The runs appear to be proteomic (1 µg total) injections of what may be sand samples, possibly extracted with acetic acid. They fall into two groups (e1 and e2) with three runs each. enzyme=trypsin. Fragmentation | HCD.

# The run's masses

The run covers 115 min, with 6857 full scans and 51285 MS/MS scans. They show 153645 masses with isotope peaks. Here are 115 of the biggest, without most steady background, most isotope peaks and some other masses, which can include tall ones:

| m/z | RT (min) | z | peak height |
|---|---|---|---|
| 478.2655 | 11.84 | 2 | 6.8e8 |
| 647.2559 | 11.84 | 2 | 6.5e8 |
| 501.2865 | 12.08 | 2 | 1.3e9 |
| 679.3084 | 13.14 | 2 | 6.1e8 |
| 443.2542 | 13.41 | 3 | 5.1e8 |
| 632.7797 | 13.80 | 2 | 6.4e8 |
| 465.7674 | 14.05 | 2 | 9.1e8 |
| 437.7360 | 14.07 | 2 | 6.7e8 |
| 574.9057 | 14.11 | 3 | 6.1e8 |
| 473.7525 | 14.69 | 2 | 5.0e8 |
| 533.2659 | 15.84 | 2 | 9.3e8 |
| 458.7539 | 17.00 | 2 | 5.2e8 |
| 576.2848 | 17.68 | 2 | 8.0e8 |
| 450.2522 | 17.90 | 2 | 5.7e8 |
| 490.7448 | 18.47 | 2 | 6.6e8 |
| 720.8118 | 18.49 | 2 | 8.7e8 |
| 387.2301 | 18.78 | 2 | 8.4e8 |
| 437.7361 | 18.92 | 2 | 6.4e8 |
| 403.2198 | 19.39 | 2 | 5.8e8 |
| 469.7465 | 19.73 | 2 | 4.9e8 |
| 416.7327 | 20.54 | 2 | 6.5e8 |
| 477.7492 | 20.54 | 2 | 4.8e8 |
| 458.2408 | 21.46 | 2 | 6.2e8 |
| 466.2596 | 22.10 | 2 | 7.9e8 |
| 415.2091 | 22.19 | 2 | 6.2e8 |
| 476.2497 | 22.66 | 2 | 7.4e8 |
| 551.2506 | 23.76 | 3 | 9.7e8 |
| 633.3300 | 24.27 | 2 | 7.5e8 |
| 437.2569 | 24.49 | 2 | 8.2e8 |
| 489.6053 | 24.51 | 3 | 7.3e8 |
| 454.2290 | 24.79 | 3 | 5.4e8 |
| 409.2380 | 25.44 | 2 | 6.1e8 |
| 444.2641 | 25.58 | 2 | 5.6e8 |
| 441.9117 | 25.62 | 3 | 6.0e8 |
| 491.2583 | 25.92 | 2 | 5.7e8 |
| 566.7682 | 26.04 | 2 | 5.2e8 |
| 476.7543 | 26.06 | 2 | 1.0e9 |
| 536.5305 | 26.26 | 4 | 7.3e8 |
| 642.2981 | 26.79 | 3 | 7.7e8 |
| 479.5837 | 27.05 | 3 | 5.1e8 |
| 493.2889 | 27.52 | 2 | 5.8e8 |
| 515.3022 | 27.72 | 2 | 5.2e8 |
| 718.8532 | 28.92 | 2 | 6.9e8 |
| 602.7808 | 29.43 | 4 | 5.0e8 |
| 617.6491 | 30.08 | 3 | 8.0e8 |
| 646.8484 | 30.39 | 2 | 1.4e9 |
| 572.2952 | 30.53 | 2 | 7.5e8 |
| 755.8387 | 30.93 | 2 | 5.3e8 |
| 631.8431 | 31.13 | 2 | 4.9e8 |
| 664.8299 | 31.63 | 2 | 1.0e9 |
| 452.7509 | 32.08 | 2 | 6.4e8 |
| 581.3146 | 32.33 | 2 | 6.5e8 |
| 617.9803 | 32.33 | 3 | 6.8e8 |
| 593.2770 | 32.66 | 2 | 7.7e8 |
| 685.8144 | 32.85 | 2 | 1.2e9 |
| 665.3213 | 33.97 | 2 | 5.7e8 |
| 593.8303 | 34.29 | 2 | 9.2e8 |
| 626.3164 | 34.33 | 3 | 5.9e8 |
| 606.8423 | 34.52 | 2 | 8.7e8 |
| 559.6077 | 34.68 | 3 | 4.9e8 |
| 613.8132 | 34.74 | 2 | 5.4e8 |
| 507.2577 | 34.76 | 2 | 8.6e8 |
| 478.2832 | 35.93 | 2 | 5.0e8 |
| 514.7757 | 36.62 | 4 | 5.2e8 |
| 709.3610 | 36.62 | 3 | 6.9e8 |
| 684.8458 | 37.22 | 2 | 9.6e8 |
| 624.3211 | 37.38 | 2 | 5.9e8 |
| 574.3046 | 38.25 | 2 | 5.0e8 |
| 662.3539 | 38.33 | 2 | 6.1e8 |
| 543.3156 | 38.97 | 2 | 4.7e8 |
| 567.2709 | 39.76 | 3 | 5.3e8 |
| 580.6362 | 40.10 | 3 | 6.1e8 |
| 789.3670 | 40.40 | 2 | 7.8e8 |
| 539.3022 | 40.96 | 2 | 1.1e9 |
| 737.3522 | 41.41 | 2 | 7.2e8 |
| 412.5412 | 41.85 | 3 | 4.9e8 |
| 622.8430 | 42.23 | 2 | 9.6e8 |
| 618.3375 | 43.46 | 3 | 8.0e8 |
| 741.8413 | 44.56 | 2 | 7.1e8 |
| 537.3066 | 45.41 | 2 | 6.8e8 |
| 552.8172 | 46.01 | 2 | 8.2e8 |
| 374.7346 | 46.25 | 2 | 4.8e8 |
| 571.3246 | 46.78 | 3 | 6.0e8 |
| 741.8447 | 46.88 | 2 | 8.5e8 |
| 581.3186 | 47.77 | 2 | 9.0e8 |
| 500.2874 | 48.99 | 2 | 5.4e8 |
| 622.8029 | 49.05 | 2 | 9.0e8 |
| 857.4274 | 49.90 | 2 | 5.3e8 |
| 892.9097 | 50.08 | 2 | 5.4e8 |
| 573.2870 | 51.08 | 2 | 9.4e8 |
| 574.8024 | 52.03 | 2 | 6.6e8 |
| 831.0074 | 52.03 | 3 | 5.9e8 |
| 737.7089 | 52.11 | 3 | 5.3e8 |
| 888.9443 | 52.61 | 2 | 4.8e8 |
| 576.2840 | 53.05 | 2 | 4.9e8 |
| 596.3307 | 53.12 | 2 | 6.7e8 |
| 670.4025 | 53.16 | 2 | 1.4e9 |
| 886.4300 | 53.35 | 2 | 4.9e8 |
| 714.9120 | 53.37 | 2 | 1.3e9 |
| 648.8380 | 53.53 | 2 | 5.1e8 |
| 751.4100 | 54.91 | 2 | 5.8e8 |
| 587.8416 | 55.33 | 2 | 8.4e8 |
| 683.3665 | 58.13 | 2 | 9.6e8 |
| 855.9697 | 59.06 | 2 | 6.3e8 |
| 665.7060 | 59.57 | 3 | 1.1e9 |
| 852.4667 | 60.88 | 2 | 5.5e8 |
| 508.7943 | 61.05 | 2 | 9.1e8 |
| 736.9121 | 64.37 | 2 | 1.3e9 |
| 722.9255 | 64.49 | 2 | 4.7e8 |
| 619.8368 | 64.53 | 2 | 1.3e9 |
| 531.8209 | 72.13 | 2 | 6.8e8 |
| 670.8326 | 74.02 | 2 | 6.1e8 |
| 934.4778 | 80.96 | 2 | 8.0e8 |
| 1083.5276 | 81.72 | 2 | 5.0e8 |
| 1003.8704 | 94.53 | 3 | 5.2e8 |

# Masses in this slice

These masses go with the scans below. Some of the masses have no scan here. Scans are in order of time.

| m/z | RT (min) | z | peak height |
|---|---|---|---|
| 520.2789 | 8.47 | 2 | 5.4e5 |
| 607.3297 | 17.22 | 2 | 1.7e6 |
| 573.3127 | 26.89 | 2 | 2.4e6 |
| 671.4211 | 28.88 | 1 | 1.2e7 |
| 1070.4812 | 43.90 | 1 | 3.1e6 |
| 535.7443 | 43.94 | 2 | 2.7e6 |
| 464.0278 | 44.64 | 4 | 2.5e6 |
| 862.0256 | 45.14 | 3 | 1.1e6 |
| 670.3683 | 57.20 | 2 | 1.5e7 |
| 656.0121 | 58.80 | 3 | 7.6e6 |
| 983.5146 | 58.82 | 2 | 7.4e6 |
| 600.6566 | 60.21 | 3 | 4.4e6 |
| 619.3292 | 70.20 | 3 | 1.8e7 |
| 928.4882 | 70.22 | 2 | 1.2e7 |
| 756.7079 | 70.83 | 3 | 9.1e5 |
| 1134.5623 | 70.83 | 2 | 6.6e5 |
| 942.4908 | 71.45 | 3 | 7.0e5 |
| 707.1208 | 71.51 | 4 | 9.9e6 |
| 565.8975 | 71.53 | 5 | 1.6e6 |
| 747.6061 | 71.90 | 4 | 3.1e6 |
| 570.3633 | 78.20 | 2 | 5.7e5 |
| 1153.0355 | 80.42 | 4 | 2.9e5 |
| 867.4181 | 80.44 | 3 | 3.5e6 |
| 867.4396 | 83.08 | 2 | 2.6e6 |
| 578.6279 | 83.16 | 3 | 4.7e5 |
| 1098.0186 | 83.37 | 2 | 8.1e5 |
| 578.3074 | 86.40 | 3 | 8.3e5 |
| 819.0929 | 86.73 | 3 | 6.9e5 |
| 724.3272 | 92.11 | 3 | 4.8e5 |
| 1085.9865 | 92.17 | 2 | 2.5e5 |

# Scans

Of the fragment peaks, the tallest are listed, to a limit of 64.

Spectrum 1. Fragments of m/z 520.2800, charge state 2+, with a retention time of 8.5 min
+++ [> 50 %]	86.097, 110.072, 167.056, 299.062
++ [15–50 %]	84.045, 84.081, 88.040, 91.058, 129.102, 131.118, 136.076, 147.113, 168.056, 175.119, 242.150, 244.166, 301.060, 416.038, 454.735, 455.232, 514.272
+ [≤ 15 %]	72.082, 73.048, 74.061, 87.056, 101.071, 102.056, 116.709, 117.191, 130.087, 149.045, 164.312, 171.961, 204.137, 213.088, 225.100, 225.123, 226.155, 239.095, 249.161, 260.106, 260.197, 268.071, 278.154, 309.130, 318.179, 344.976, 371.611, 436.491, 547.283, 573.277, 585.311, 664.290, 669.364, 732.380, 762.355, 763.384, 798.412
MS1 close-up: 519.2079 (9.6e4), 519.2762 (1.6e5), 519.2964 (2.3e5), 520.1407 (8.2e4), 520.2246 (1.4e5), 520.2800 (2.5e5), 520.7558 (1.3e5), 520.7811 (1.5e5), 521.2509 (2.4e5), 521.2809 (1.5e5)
Ion assignments: y1 (147.11); y2 (204.14); y3 (318.18); y4 (455.23); y6 (669.36); y7 (798.41); b2 (242.15); y1-H2O (129.10); y1-NH3 (130.09); y8-H2O^2 (454.74); b2-NH3 (225.12); HNG internal (309.13); imm T (74.06); imm E-H2O (84.05); imm K-NH3 (84.08); imm L/I (86.10); imm N (87.06); imm Q (101.07); imm E (102.06); imm H (110.07)
Call: LQETIHNGK (confident)

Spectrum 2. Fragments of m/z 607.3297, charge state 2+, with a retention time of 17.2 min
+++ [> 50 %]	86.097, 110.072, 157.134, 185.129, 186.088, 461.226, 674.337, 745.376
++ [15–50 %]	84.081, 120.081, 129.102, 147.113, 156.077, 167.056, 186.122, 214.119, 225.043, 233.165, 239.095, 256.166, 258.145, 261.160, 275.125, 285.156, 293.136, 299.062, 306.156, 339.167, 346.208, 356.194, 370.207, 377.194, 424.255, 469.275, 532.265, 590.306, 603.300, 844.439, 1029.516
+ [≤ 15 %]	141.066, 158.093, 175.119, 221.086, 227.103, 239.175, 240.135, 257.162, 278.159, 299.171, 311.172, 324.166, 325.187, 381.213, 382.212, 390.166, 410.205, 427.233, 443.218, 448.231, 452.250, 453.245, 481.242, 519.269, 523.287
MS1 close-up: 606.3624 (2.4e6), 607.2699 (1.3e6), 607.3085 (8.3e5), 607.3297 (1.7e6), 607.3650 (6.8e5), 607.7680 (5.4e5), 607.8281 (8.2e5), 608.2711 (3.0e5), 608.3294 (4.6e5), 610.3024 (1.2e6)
Ion assignments: y1 (156.08); y2 (293.14); y4 (461.23); y5 (532.27); y6 (603.30); y7 (674.34); y8 (745.38); y9 (844.44); y11 (1029.52); b2 (185.13); b3 (256.17); b4 (370.21); b5 (469.28); y2-H2O (275.13); y4-H2O (443.22); b5-NH3 (452.25); b6-NH3 (523.29); a2 (157.13); AN-CO internal (158.09); AN internal (186.09); NV-CO internal (186.12); NV internal (214.12); AAP internal (240.14); ANV internal (285.16); IAN internal (299.17); PAH internal (306.16); AAAP internal (311.17); ANVA internal (356.19); APAH internal (377.19); imm L/I (86.10); imm H (110.07)
Call: AIANVAAAAPAHH (confident)

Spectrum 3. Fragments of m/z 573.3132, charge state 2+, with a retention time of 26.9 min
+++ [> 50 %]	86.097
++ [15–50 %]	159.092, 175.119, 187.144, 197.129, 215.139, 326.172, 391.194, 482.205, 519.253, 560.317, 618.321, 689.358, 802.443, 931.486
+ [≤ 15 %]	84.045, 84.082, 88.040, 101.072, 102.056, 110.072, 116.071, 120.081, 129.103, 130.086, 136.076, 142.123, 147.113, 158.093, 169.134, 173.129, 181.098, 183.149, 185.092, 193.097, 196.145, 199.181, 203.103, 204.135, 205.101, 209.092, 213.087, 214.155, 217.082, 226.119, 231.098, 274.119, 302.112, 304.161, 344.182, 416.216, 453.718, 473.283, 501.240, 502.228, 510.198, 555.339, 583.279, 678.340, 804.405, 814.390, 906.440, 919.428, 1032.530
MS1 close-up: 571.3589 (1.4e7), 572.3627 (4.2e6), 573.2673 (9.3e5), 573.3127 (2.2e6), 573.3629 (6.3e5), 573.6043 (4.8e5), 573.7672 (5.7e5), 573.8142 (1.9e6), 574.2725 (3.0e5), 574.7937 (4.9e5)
Ion assignments: y1 (175.12); y4 (473.28); y5 (560.32); y6 (689.36); y7 (802.44); y8 (931.49); y9 (1032.53); b2 (215.14); b3 (344.18); y1-NH3 (158.09); b2-H2O (197.13); b3-H2O (326.17); a2 (187.14); TE-CO internal (203.10); TE-H2O internal (213.09); ES internal (217.08); TE internal (231.10); imm E-H2O (84.05); imm L/I (86.10); imm E (102.06)
Call: ITEIESANLR (confident)

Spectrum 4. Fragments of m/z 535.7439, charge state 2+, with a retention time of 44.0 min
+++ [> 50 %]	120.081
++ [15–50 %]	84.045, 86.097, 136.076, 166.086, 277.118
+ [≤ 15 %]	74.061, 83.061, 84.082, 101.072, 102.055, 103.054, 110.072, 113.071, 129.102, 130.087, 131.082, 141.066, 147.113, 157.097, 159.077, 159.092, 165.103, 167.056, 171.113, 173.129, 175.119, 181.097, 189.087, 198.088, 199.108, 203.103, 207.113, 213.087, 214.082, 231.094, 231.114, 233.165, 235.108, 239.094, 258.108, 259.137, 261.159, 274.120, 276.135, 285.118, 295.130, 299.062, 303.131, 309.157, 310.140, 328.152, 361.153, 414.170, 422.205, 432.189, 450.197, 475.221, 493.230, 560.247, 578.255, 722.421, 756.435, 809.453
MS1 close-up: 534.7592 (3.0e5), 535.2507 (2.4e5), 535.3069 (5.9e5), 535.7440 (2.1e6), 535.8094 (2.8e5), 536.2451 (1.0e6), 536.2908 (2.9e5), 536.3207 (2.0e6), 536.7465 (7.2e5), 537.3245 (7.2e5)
Ion assignments: y1 (166.09); y2 (295.13); y4 (493.23); b2 (159.08); b4 (303.13); b5 (450.20); b6 (578.26); y2-H2O (277.12); y4-H2O (475.22); b2-H2O (141.07); b3-H2O (198.09); b4-H2O (285.12); b5-H2O (432.19); b6-H2O (560.25); a2 (131.08); a5 (422.21); PT-CO internal (171.11); PT-H2O internal (181.10); PT internal (199.11); SF-CO internal (207.11); SF internal (235.11); FQ internal (276.14); PTE-H2O internal (310.14); PTE internal (328.15); imm T (74.06); imm E-H2O (84.05); imm Q (101.07); imm E (102.06); imm F (120.08)
Call: ASGSFQPTEF (confident)

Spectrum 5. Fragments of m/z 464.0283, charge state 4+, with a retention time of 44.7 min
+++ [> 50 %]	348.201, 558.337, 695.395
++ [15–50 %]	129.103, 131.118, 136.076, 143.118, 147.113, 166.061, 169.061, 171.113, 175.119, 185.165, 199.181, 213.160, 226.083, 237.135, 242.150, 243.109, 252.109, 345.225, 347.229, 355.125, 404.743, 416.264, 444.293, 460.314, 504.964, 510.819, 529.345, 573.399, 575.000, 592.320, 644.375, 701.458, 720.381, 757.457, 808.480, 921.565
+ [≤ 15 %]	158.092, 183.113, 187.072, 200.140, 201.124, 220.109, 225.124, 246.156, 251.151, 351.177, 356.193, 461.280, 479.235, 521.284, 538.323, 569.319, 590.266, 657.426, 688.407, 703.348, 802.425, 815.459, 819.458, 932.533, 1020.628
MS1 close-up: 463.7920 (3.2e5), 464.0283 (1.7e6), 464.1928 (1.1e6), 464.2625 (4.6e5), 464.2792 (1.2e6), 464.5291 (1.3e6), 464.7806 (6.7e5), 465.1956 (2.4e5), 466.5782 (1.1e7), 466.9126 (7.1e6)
Ion assignments: y1 (175.12); y2 (246.16); y3 (345.23); y4 (444.29); y5 (558.34); y6 (695.40); y6^2 (348.20); y7 (808.48); y7^2 (404.74); y8 (921.57); y8^2 (461.28); y9 (1020.63); y9^2 (510.82); y12^2 (688.41); y13^3 (504.96); b2 (242.15); b5 (592.32); b6 (720.38); b8 (932.53); y1-NH3 (158.09); b2-NH3 (225.12); b6-NH3 (703.35); b7-H2O (815.46); LV-CO internal (185.17); LV internal (213.16); VH internal (237.14); NQ internal (243.11); LH internal (251.15); HN internal (252.11); VHN internal (351.18); NQL internal (356.19); QVHN internal (479.24)
Call: LQVHNQLVLLHNVVAR (confident)
Probably co-isolated: AVLDIGLAR, 2+, precursor 464.29. Ions: b2 (171.11); y4 (416.26); y5 (529.35); y6 (644.38); y7 (757.46)

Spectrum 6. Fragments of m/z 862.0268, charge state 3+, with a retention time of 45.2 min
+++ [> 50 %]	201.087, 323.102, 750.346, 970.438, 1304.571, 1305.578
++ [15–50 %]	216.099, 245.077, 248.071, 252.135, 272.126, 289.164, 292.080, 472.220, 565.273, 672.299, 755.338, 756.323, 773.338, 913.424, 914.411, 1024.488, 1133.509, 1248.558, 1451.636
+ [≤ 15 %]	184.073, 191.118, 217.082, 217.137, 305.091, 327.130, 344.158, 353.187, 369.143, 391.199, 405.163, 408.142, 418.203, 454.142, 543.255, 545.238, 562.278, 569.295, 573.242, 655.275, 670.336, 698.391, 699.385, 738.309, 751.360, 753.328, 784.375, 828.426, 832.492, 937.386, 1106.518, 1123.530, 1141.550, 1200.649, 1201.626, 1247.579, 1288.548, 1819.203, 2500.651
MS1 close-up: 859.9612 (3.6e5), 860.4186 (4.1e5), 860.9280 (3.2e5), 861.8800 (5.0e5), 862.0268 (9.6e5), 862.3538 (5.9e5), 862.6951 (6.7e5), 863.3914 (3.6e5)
Ion assignments: y3 (323.10); y4 (454.14); b2 (216.10); b3 (344.16); b4 (472.22); b5 (543.26); b6 (672.30); b7 (773.34); b11 (1141.55); y3-H2O (305.09); b3-NH3 (327.13); b6-NH3 (655.28); b7-H2O (755.34); b7-NH3 (756.32); b10-H2O (1024.49); b11-H2O (1123.53); C(cam)LM internal (405.16); PATVAE internal (569.30)
Call: TNQQAETPATVAESQDEGC(cam)LMC(cam)SG (probable)

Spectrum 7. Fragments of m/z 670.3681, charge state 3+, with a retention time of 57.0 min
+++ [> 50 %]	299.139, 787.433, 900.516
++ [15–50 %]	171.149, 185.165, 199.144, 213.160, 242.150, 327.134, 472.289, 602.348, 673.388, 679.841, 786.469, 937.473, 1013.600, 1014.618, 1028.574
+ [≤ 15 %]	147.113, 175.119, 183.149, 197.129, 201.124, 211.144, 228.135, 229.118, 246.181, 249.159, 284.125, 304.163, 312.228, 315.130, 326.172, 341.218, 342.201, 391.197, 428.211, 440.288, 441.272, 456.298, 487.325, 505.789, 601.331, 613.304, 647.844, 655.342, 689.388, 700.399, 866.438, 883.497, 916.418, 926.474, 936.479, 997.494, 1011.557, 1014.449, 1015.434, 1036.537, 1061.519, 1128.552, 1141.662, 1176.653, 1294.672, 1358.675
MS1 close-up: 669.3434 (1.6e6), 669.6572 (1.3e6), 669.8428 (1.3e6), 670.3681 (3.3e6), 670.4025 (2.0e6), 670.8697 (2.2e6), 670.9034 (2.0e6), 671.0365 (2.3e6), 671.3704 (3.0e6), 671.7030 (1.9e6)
Ion assignments: no assignments
Call: no reliable match

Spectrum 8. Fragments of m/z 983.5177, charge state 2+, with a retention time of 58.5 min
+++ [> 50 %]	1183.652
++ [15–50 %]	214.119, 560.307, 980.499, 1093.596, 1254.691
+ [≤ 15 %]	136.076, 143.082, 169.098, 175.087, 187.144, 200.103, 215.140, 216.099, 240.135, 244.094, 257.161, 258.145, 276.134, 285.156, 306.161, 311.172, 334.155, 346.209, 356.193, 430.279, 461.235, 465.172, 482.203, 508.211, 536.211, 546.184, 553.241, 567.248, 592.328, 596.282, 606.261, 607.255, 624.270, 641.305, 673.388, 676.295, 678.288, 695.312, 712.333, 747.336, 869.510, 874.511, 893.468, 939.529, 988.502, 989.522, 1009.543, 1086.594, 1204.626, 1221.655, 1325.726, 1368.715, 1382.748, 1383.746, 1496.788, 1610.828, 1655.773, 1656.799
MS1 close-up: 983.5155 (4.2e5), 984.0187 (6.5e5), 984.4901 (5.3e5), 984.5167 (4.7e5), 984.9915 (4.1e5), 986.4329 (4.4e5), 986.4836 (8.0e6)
Ion assignments: y4 (430.28); y8 (874.51); y10 (1086.59); y11 (1183.65); y11^2 (592.33); y12 (1254.69); y13 (1325.73); y14 (1382.75); y15 (1496.79); y16 (1610.83); b2 (143.08); b3 (214.12); b4 (285.16); b5 (356.19); b8 (641.31); b9 (712.33); b7-NH3 (567.25); b8-NH3 (624.27); b9-NH3 (695.31); a4 (257.16); AP internal (169.10); GAA internal (200.10); AAP internal (240.14); y14 13C (1383.75)
Call: AAAAANNGAAPPDLSLMALAR (confident)
Probably co-isolated: LAQDGDFQLSGYIVDAQK, 2+, precursor 984.49. Ions: y3 (346.21); y4 (461.24); y5 (560.31); y6 (673.39); b7 (747.34); y8 (893.47); y10 (1093.60); y11 (1221.66); y12 (1368.72)

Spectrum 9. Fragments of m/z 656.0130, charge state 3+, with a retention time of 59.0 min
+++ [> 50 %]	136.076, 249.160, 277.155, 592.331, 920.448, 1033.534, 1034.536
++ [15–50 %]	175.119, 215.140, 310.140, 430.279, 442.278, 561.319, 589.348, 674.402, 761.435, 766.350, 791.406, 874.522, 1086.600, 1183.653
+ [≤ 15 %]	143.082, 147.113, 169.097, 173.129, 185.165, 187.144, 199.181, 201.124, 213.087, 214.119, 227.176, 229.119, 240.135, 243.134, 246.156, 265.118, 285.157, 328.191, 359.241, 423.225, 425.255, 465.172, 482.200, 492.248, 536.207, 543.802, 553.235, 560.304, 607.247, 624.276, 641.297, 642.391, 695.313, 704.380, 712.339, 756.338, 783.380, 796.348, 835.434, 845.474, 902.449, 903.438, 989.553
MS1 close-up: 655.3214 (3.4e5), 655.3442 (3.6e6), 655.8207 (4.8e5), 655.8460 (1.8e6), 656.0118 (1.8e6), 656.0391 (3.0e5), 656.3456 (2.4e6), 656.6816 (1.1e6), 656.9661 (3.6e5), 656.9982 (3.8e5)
The same neutral mass as scan 8, at another charge and at about the same time. Recurring here: scan 8's b4, b8, b9, y4, y8, y10, y11 and y11^2.
Ion assignments: y1 (175.12); y2 (246.16); y3 (359.24); y4 (430.28); y5 (561.32); y6 (674.40); y7 (761.44); y8 (874.52); y9 (989.55); y10 (1086.60); y10^2 (543.80); y11 (1183.65); y11^2 (592.33); b2 (143.08); b3 (214.12); b4 (285.16); b8 (641.30); b9 (712.34); b10 (783.38); b8-NH3 (624.28); b9-NH3 (695.31); b10-NH3 (766.35); AAP internal (240.14); PPD internal (310.14); PPDL internal (423.23)
Call: AAAAANNGAAPPDLSLMALAR (confident)

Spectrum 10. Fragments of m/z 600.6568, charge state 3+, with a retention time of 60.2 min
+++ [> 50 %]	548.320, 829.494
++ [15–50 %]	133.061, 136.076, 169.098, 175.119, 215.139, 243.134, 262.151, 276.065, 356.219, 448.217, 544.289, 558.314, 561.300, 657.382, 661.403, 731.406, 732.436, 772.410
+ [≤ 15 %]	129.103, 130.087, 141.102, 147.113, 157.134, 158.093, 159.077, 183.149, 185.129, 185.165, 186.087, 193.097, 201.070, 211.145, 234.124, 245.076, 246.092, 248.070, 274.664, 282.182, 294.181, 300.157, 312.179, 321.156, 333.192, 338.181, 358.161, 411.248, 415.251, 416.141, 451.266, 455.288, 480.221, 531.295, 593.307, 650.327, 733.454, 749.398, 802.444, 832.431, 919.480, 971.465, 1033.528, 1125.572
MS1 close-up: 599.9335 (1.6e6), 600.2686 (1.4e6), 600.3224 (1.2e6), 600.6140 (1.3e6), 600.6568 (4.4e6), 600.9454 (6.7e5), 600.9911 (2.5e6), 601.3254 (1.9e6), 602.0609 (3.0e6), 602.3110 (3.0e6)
Ion assignments: y1 (175.12); y2 (338.18); y3 (451.27); y4 (548.32); y4^2 (274.66); y5 (661.40); y6 (732.44); y7 (829.49); y7^2 (415.25); b2 (243.13); b3 (356.22); b4 (455.29); b9 (971.47); y1-NH3 (158.09); y2-NH3 (321.16); y4-NH3 (531.30); a2 (215.14); PA-CO internal (141.10); AL-CO internal (157.13); PA internal (169.10); LP-CO internal (183.15); AL internal (185.13); NA internal (186.09); LP internal (211.15); PAL internal (282.18); NADD internal (416.14); imm Y (136.08)
Call: LEIVNADDTPALPIYR (confident)
Probably co-isolated: VDQHIGVTFAGLIADSR, 3+, precursor 600.32. Ions: y2 (262.15); y4 (448.22); b4 (480.22); y5 (561.30); b5 (593.31); b6 (650.33); y7 (731.41); b7 (749.40); y8 (802.44); b11 (1125.57)

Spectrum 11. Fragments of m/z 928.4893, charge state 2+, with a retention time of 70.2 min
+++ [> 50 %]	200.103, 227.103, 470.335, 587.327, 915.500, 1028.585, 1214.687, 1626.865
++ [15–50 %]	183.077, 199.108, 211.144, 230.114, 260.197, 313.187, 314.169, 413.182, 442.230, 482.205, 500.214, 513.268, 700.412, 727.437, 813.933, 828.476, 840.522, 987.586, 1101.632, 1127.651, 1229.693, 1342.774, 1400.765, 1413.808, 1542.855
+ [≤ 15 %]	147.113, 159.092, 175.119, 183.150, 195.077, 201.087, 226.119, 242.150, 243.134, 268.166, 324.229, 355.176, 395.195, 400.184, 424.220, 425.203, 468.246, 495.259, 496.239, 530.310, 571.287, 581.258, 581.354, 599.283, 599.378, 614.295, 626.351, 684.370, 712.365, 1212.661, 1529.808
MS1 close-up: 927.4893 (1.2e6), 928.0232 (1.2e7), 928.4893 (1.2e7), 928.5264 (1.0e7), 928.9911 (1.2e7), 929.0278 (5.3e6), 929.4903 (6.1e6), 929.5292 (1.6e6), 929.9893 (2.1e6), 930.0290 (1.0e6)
Ion assignments: y1 (175.12); y4 (530.31); y5 (587.33); y6 (700.41); y7 (828.48); y8 (915.50); y9 (1028.59); y10 (1127.65); y11 (1214.69); y12 (1400.77); y13 (1529.81); y14 (1626.87); y14^2 (813.93); b2 (230.11); PE-CO internal (199.11); QP internal (226.12); PE internal (227.10); QI internal (242.15); PEW internal (413.18); PEWS internal (500.21); PEWSV internal (599.28); PEWSVL internal (712.37); imm W (159.09)
Call: TQPEWSVLSQIGNQLR (confident)

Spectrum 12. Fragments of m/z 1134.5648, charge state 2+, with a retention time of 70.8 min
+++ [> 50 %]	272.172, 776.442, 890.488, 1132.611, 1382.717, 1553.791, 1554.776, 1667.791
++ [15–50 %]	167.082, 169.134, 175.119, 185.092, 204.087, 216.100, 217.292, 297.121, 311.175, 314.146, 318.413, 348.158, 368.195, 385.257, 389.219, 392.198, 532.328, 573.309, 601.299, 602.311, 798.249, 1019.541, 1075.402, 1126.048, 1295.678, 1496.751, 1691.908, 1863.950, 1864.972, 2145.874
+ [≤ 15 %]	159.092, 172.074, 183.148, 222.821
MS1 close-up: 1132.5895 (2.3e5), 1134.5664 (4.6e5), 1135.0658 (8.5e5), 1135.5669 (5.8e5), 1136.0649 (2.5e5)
Ion assignments: y1 (175.12); y2 (272.17); y3 (385.26); y4 (532.33); y6 (776.44); y7 (890.49); y8 (1019.54); y9 (1132.61); y10 (1295.68); y11 (1382.72); y12 (1496.75); y13 (1553.79); y14 (1667.79); y16 (1863.95); b2 (185.09); b3 (348.16); b6 (601.30); b2-H2O (167.08); parent-NH3^2 (1126.05); NG internal (172.07); GPVN internal (368.20); PFF internal (392.20)
Call: PSYGPVNGNSYLENPFFIPR (confident)

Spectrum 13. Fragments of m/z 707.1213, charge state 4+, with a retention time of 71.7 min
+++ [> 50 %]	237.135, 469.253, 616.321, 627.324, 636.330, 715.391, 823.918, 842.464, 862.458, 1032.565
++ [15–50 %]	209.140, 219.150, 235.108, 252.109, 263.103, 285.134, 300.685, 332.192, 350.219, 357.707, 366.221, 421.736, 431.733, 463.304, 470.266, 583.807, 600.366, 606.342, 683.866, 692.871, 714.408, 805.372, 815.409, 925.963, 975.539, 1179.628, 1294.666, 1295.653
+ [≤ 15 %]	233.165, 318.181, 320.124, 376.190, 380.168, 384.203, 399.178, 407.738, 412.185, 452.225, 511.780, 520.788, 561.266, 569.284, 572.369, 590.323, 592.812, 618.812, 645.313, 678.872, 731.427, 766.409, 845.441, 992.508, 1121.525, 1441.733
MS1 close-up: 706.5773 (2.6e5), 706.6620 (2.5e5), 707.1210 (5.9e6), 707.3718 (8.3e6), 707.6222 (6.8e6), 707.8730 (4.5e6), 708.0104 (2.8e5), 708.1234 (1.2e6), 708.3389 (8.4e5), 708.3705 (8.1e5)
Ion assignments: y3 (332.19); y4 (469.25); y5 (616.32); y6 (715.39); y7 (862.46); y7^2 (431.73); y8 (975.54); y9 (1032.57); y10 (1179.63); y10^2 (590.32); y11 (1294.67); y12 (1441.73); y18^2 (992.51); b2 (237.14); b3 (350.22); b4 (463.30); b5 (600.37); b5^2 (300.69); b6 (714.41); b6^2 (357.71); b7 (842.46); b7^2 (421.74); b8^2 (470.27); b9^2 (520.79); b11^2 (592.81); b12^2 (636.33); b13^2 (692.87); b14^2 (766.41); b15^2 (823.92); b17^2 (925.96); y4-NH3 (452.23); b9-H2O^2 (511.78); b11-H2O^2 (583.81); b12-H2O^2 (627.32); b13-H2O^2 (683.87); b15-NH3^2 (815.41); b23-H2O^2 (1295.65); a2 (209.14); a5 (572.37); FD-CO internal (235.11); HN internal (252.11); FD internal (263.10); FH internal (285.13); FGL internal (318.18); DFG internal (320.12); LFD internal (376.19); HNQ internal (380.17); VFH internal (384.20); FHN internal (399.18)
Call: HVLIHNQPTSGSLFDFGLFVFHNAK (confident)

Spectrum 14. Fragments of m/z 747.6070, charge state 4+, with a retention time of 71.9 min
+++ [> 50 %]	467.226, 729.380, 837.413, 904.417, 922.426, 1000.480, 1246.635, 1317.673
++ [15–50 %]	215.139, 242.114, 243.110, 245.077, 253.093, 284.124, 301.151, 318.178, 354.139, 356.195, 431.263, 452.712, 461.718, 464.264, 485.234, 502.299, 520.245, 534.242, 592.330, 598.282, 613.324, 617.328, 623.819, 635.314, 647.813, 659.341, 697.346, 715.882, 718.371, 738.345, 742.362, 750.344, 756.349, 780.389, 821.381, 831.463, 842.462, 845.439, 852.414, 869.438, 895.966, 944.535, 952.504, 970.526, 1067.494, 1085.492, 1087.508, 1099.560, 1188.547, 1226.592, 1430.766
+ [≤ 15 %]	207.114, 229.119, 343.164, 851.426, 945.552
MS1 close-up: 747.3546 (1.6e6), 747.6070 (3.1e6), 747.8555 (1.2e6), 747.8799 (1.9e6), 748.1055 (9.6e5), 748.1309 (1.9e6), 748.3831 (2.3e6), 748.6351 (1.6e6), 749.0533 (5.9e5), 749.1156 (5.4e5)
Ion assignments: y3 (318.18); y4 (431.26); y5 (502.30); y6 (617.33); y7 (780.39); y8 (837.41); y9 (1000.48); y10 (1087.51); y11 (1188.55); b3 (243.11); b4 (356.20); b5 (485.23); b8 (756.35); b9 (869.44); b12 (1226.59); y3-NH3 (301.15); b5-H2O (467.23); b8-H2O (738.35); b9-H2O (851.43); b9-NH3 (852.41); PSSIID internal (613.32)
Call: NAGLEPSSIIDEVTGNSNTSYGYDALNGK as its M+1 isotope (probable)

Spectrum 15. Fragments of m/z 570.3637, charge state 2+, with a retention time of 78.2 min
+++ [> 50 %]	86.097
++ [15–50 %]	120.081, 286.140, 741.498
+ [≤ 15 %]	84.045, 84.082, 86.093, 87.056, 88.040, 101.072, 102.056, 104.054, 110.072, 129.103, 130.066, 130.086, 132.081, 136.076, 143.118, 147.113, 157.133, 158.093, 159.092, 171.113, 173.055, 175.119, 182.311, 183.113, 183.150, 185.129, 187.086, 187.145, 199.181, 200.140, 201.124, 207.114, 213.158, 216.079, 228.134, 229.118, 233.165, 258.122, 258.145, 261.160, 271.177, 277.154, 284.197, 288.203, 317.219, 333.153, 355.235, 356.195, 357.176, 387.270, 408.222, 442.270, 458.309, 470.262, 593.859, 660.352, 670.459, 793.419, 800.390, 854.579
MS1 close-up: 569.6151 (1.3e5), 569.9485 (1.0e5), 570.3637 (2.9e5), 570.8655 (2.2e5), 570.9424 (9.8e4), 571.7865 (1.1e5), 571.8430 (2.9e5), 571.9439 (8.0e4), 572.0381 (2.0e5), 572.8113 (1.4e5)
Ion assignments: y1 (175.12); y2 (288.20); y3 (387.27); y4 (458.31); y6 (670.46); y7 (741.50); y8 (854.58); b2 (173.06); b3 (286.14); b5 (470.26); y1-NH3 (158.09); y2-NH3 (271.18); a1 (88.04); a3 (258.15); GL-CO internal (143.12); LA-CO internal (157.13); GL internal (171.11); LA internal (185.13); VI internal (213.16); GLL internal (284.20); GLLA internal (355.24); imm L/I (86.10)
Call: DGLLAVIAVIR (confident)

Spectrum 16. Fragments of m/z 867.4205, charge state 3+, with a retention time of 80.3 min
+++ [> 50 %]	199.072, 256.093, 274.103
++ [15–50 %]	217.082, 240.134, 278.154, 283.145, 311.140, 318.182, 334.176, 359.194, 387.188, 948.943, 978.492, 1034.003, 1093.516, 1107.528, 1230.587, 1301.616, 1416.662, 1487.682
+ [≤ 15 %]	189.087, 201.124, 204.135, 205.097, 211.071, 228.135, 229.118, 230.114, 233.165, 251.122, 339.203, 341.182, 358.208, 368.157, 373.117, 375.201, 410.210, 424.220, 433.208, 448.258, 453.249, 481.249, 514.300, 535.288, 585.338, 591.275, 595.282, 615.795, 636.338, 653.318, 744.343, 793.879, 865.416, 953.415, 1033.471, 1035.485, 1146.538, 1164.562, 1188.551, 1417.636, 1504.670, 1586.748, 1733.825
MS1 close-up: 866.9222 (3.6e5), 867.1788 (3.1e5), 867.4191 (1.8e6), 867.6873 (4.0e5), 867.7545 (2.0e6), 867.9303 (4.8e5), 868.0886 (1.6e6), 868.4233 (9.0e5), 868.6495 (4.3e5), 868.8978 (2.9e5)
Ion assignments: y2 (278.15); y4 (448.26); y5 (535.29); y6 (636.34); y8 (865.42); y8^2 (433.21); y9 (978.49); y10 (1093.52); y11 (1230.59); y11^2 (615.80); y12 (1301.62); y14 (1487.68); y14^2 (744.34); y15 (1586.75); y15^2 (793.88); y16 (1733.83); y17^2 (948.94); y19^2 (1034.00); y20^2 (1107.53); b2 (217.08); b3 (274.10); b4 (387.19); b6 (591.28); b19^2 (1033.47); b2-H2O (199.07); b3-H2O (256.09); a2 (189.09); a4 (359.19); DL-CO internal (201.12); FG internal (205.10); LN internal (228.14); DL internal (229.12); YF-CO internal (283.15); YF internal (311.14); GLF internal (318.18); GIY internal (334.18); GLFG internal (375.20); YFV internal (410.21); IYF internal (424.22)
Call: DTGLFGIYFVADAHDLNDTSGIMK (confident)

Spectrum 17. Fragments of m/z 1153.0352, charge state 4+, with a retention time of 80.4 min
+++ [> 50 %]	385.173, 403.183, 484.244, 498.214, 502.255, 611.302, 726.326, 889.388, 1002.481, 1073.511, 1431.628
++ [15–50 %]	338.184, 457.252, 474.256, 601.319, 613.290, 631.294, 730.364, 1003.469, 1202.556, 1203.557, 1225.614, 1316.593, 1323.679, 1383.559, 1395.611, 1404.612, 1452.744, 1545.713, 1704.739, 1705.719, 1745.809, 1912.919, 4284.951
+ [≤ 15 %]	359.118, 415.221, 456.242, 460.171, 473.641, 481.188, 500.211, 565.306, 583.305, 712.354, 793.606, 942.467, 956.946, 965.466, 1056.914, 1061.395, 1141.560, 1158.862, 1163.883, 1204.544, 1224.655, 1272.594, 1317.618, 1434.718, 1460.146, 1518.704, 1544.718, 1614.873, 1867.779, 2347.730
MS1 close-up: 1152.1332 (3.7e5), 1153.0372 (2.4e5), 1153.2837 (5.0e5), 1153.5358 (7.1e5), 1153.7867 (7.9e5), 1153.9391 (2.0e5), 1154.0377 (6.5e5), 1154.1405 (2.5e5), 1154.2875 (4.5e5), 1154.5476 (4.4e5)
Ion assignments: y2 (338.18); y3 (498.21); y4 (611.30); y5 (726.33); y6 (889.39); y7 (1002.48); y8 (1073.51); y9 (1202.56); y10 (1316.59); y11 (1431.63); y12 (1544.72); y13 (1704.74); b4 (403.18); b5 (502.26); b6 (601.32); b7 (730.36); y3-NH3 (481.19); b4-H2O (385.17); b5-H2O (484.24); b6-H2O (583.31); b7-H2O (712.35); a5 (474.26); DNE internal (359.12); DTVV internal (415.22); ENTD internal (460.17); y9 13C (1203.56)
Call: VSDTVVEPYNATLSVHQLVENTDETYC(cam)IDNEALYDIC(cam)YR (probable)

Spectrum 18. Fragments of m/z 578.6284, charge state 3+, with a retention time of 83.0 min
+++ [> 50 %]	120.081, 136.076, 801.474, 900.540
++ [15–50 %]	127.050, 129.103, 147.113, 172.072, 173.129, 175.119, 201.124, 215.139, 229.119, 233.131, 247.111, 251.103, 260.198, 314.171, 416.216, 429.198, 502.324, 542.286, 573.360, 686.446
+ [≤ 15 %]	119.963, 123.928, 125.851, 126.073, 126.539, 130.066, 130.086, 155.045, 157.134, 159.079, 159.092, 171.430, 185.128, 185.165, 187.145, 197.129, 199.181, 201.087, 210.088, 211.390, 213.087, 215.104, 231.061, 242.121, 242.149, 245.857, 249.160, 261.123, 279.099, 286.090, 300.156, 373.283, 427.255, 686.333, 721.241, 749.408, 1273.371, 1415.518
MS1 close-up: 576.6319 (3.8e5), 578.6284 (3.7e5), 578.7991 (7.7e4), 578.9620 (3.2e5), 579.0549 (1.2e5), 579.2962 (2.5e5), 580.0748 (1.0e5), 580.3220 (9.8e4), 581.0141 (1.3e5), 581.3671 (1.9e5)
Ion assignments: y1 (147.11); y2 (260.20); y3 (373.28); y3^2 (187.15); y4 (502.32); y5 (573.36); y6 (686.45); y7 (801.47); y8 (900.54); b2 (172.07); b7 (721.24); y1-H2O (129.10); y1-NH3 (130.09); b2-NH3 (155.05); b3-NH3 (286.09); DLA internal (300.16); LAE internal (314.17); LAEL internal (427.26); DLAE internal (429.20)
Call: GNMDDTSLVDLAELLK (confident)

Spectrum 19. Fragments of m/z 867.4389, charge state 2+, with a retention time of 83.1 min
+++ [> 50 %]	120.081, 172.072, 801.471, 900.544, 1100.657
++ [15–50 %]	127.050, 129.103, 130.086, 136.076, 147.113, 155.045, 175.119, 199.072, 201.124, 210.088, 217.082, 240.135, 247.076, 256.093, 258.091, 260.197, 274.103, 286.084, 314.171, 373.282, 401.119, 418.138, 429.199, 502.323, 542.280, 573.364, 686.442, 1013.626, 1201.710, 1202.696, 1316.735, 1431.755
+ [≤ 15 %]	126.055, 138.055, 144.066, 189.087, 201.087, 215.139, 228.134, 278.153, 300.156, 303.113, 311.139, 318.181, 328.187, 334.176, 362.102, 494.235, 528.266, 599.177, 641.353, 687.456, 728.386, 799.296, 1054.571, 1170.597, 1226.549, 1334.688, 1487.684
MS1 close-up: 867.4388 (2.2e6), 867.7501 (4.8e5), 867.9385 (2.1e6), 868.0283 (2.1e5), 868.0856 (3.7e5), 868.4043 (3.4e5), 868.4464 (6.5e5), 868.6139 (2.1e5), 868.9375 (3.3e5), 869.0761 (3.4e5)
The same neutral mass as scan 18, at another charge and at about the same time. Recurring here: that scan's y1, y2, y3, y4, y5, y6, y7 and y8.
Ion assignments: y1 (147.11); y2 (260.20); y3 (373.28); y4 (502.32); y5 (573.36); y6 (686.44); y7 (801.47); y8 (900.54); y9 (1013.63); y10 (1100.66); y11 (1201.71); y12 (1316.74); y13 (1431.76); b2 (172.07); b3 (303.11); b4 (418.14); y1-H2O (129.10); y1-NH3 (130.09); b2-NH3 (155.05); b3-NH3 (286.08); TS internal (189.09); DT-H2O internal (199.07); AE internal (201.09); SL internal (201.12); DT internal (217.08); MD internal (247.08); DLA internal (300.16); LAE internal (314.17); LVD internal (328.19); MDD internal (362.10); DLAE internal (429.20)
Call: GNMDDTSLVDLAELLK (confident)

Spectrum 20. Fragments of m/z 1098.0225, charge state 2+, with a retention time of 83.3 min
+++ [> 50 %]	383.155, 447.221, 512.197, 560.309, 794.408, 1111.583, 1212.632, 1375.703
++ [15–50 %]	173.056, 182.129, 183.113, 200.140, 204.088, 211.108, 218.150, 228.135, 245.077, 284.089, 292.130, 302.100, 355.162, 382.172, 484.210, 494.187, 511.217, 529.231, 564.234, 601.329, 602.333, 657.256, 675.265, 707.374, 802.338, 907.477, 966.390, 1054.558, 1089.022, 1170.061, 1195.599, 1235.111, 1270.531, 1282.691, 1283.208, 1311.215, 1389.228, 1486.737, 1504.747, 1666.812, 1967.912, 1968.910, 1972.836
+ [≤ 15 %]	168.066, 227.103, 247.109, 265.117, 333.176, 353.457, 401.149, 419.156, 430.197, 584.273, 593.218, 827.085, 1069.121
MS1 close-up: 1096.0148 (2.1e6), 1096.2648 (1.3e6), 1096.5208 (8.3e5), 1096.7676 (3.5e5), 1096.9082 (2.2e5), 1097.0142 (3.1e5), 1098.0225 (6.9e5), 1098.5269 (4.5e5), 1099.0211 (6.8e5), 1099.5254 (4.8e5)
Ion assignments: y2 (218.15); y3 (333.18); y4 (447.22); y5 (560.31); y6 (707.37); y7 (794.41); y8 (907.48); y9 (1054.56); y10 (1111.58); y11 (1212.63); y12 (1375.70); y14 (1666.81); y17 (1967.91); b2 (228.14); b5 (529.23); y4-NH3 (430.20); y11-NH3 (1195.60); y13-NH3 (1486.74); b2-NH3 (211.11); b4-H2O (382.17); b4-NH3 (383.16); b5-H2O (511.22); b5-NH3 (512.20); b6-NH3 (675.27); b7-H2O (802.34); b8-NH3 (966.39); b11-H2O (1270.53); a2 (200.14); parent-H2O^2 (1089.02); GD internal (173.06); DE internal (245.08); YT-H2O internal (247.11); YT internal (265.12); GDE-H2O internal (284.09); YQ internal (292.13); GDE internal (302.10); y17 13C (1968.91)
Call: QVGDEYQYTGFLSFLNDAK (confident)

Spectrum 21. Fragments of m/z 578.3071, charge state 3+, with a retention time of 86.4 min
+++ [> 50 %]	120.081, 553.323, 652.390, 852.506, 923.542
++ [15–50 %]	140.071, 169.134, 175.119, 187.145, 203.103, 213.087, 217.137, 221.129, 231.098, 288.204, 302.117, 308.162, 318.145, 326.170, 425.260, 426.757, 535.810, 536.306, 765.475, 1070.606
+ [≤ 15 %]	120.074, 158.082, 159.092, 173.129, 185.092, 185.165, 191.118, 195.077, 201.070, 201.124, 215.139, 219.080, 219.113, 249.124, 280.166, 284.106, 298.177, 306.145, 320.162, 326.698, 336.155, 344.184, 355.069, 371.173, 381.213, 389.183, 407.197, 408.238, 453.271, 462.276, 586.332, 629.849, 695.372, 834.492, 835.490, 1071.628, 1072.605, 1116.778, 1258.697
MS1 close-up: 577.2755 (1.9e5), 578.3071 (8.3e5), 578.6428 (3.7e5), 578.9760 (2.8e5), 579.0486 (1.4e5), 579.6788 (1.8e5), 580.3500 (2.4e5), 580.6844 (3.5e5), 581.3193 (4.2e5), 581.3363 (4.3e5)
Ion assignments: y1 (175.12); y2 (288.20); y3 (425.26); y4 (553.32); y5 (652.39); y5^2 (326.70); y6 (765.48); y7 (852.51); y7^2 (426.76); y8 (923.54); y8^2 (462.28); y9 (1070.61); y9^2 (535.81); y10^2 (586.33); y11 (1258.70); y11^2 (629.85); y12^2 (695.37); b2 (231.10); b3 (344.18); y3-NH3 (408.24); y7-H2O (834.49); y8-H2O^2 (453.27); b2-H2O (213.09); b3-H2O (326.17); a2 (203.10); SL-CO internal (173.13); TI-CO internal (187.15); FA-CO internal (191.12); MS-H2O internal (201.07); SL internal (201.12); TI internal (215.14); MS internal (219.08); FA internal (219.11); TF-CO internal (221.13); TF internal (249.12); FAS internal (306.15); STF-H2O internal (318.15); TFA internal (320.16); STF internal (336.16); imm F (120.08)
Call: ETIMSTFASLVQHLR (confident)

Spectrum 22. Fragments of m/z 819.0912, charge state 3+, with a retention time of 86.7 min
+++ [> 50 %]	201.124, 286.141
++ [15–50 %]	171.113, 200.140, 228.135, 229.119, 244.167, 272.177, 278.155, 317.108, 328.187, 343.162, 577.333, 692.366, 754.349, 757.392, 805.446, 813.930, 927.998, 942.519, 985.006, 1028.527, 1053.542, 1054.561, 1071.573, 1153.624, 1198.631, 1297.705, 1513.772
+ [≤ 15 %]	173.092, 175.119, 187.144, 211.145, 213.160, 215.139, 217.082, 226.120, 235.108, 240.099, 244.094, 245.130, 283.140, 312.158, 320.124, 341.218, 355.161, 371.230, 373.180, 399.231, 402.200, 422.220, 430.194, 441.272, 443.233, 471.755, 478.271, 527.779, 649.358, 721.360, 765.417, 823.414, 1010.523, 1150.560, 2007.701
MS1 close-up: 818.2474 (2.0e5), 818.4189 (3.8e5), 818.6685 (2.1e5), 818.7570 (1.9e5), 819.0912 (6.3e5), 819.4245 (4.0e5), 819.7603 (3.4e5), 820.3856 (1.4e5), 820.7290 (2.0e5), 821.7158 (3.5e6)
Ion assignments: y2 (278.16); y4 (478.27); y5 (577.33); y6 (692.37); y7 (805.45); y8 (942.52); y8^2 (471.76); y10 (1198.63); y11 (1297.71); y11^2 (649.36); y13 (1513.77); y13^2 (757.39); y14^2 (813.93); y17^2 (985.01); b2 (171.11); b3 (286.14); b4 (399.23); b10 (1028.53); y9-NH3 (1053.54); b10-H2O (1010.52); a4 (371.23); NI-CO internal (200.14); LS internal (201.12); SE internal (217.08); NI internal (228.14); ID internal (229.12); LM internal (245.13); SDN internal (317.11); IDV internal (328.19); NIL internal (341.22); DNI internal (343.16); LSDN internal (430.19)
Call: GIDLSDNILSEVQQHIDVSLMK as its M+1 isotope (confident)

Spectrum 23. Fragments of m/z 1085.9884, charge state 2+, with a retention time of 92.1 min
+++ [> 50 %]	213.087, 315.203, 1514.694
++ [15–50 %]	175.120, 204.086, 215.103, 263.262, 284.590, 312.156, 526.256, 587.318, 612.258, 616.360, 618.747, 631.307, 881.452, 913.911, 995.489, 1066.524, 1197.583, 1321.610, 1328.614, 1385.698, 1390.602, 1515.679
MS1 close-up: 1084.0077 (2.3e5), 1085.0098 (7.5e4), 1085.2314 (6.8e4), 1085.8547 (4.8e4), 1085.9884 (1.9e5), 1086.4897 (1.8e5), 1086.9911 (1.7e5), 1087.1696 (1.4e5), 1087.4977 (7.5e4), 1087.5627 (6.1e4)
Ion assignments: y3 (315.20); y7 (587.32); y9 (881.45); y10 (995.49); y11 (1066.52); y12 (1197.58); y13 (1328.61); y15 (1514.69); b2 (215.10); PD internal (213.09); PDV internal (312.16)
Call: VDMPDVGEMMANFFGGSAPAK (probable)

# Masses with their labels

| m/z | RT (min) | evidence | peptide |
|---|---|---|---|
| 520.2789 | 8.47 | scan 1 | LQETIHNGK |
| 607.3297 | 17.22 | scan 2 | AIANVAAAAPAHH |
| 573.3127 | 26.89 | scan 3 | ITEIESANLR |
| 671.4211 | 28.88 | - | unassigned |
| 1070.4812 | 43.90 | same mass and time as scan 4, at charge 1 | ASGSFQPTEF |
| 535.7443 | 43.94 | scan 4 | ASGSFQPTEF |
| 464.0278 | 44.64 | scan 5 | LQVHNQLVLLHNVVAR |
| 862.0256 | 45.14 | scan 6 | TNQQAETPATVAESQDEGC(cam)LMC(cam)SG |
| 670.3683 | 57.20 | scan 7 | unassigned |
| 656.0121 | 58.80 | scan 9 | AAAAANNGAAPPDLSLMALAR |
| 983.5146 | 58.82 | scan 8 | AAAAANNGAAPPDLSLMALAR |
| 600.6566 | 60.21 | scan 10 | LEIVNADDTPALPIYR |
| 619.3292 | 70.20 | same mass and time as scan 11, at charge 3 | TQPEWSVLSQIGNQLR |
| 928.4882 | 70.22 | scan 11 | TQPEWSVLSQIGNQLR |
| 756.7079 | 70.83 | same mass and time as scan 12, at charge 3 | PSYGPVNGNSYLENPFFIPR |
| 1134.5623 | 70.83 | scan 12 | PSYGPVNGNSYLENPFFIPR |
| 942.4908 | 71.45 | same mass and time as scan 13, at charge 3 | HVLIHNQPTSGSLFDFGLFVFHNAK |
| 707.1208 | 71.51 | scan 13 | HVLIHNQPTSGSLFDFGLFVFHNAK |
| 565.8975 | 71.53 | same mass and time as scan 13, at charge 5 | HVLIHNQPTSGSLFDFGLFVFHNAK |
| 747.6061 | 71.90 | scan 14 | NAGLEPSSIIDEVTGNSNTSYGYDALNGK as its M+1 isotope |
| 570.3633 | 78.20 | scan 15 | DGLLAVIAVIR |
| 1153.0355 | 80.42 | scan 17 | VSDTVVEPYNATLSVHQLVENTDETYC(cam)IDNEALYDIC(cam)YR |
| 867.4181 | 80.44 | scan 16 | DTGLFGIYFVADAHDLNDTSGIMK |
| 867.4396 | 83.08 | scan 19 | GNMDDTSLVDLAELLK |
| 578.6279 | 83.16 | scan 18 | GNMDDTSLVDLAELLK |
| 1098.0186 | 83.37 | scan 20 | QVGDEYQYTGFLSFLNDAK |
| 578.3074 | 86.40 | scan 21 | ETIMSTFASLVQHLR |
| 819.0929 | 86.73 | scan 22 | GIDLSDNILSEVQQHIDVSLMK as its M+1 isotope |
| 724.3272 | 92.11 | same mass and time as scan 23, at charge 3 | VDMPDVGEMMANFFGGSAPAK |
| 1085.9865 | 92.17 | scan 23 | VDMPDVGEMMANFFGGSAPAK |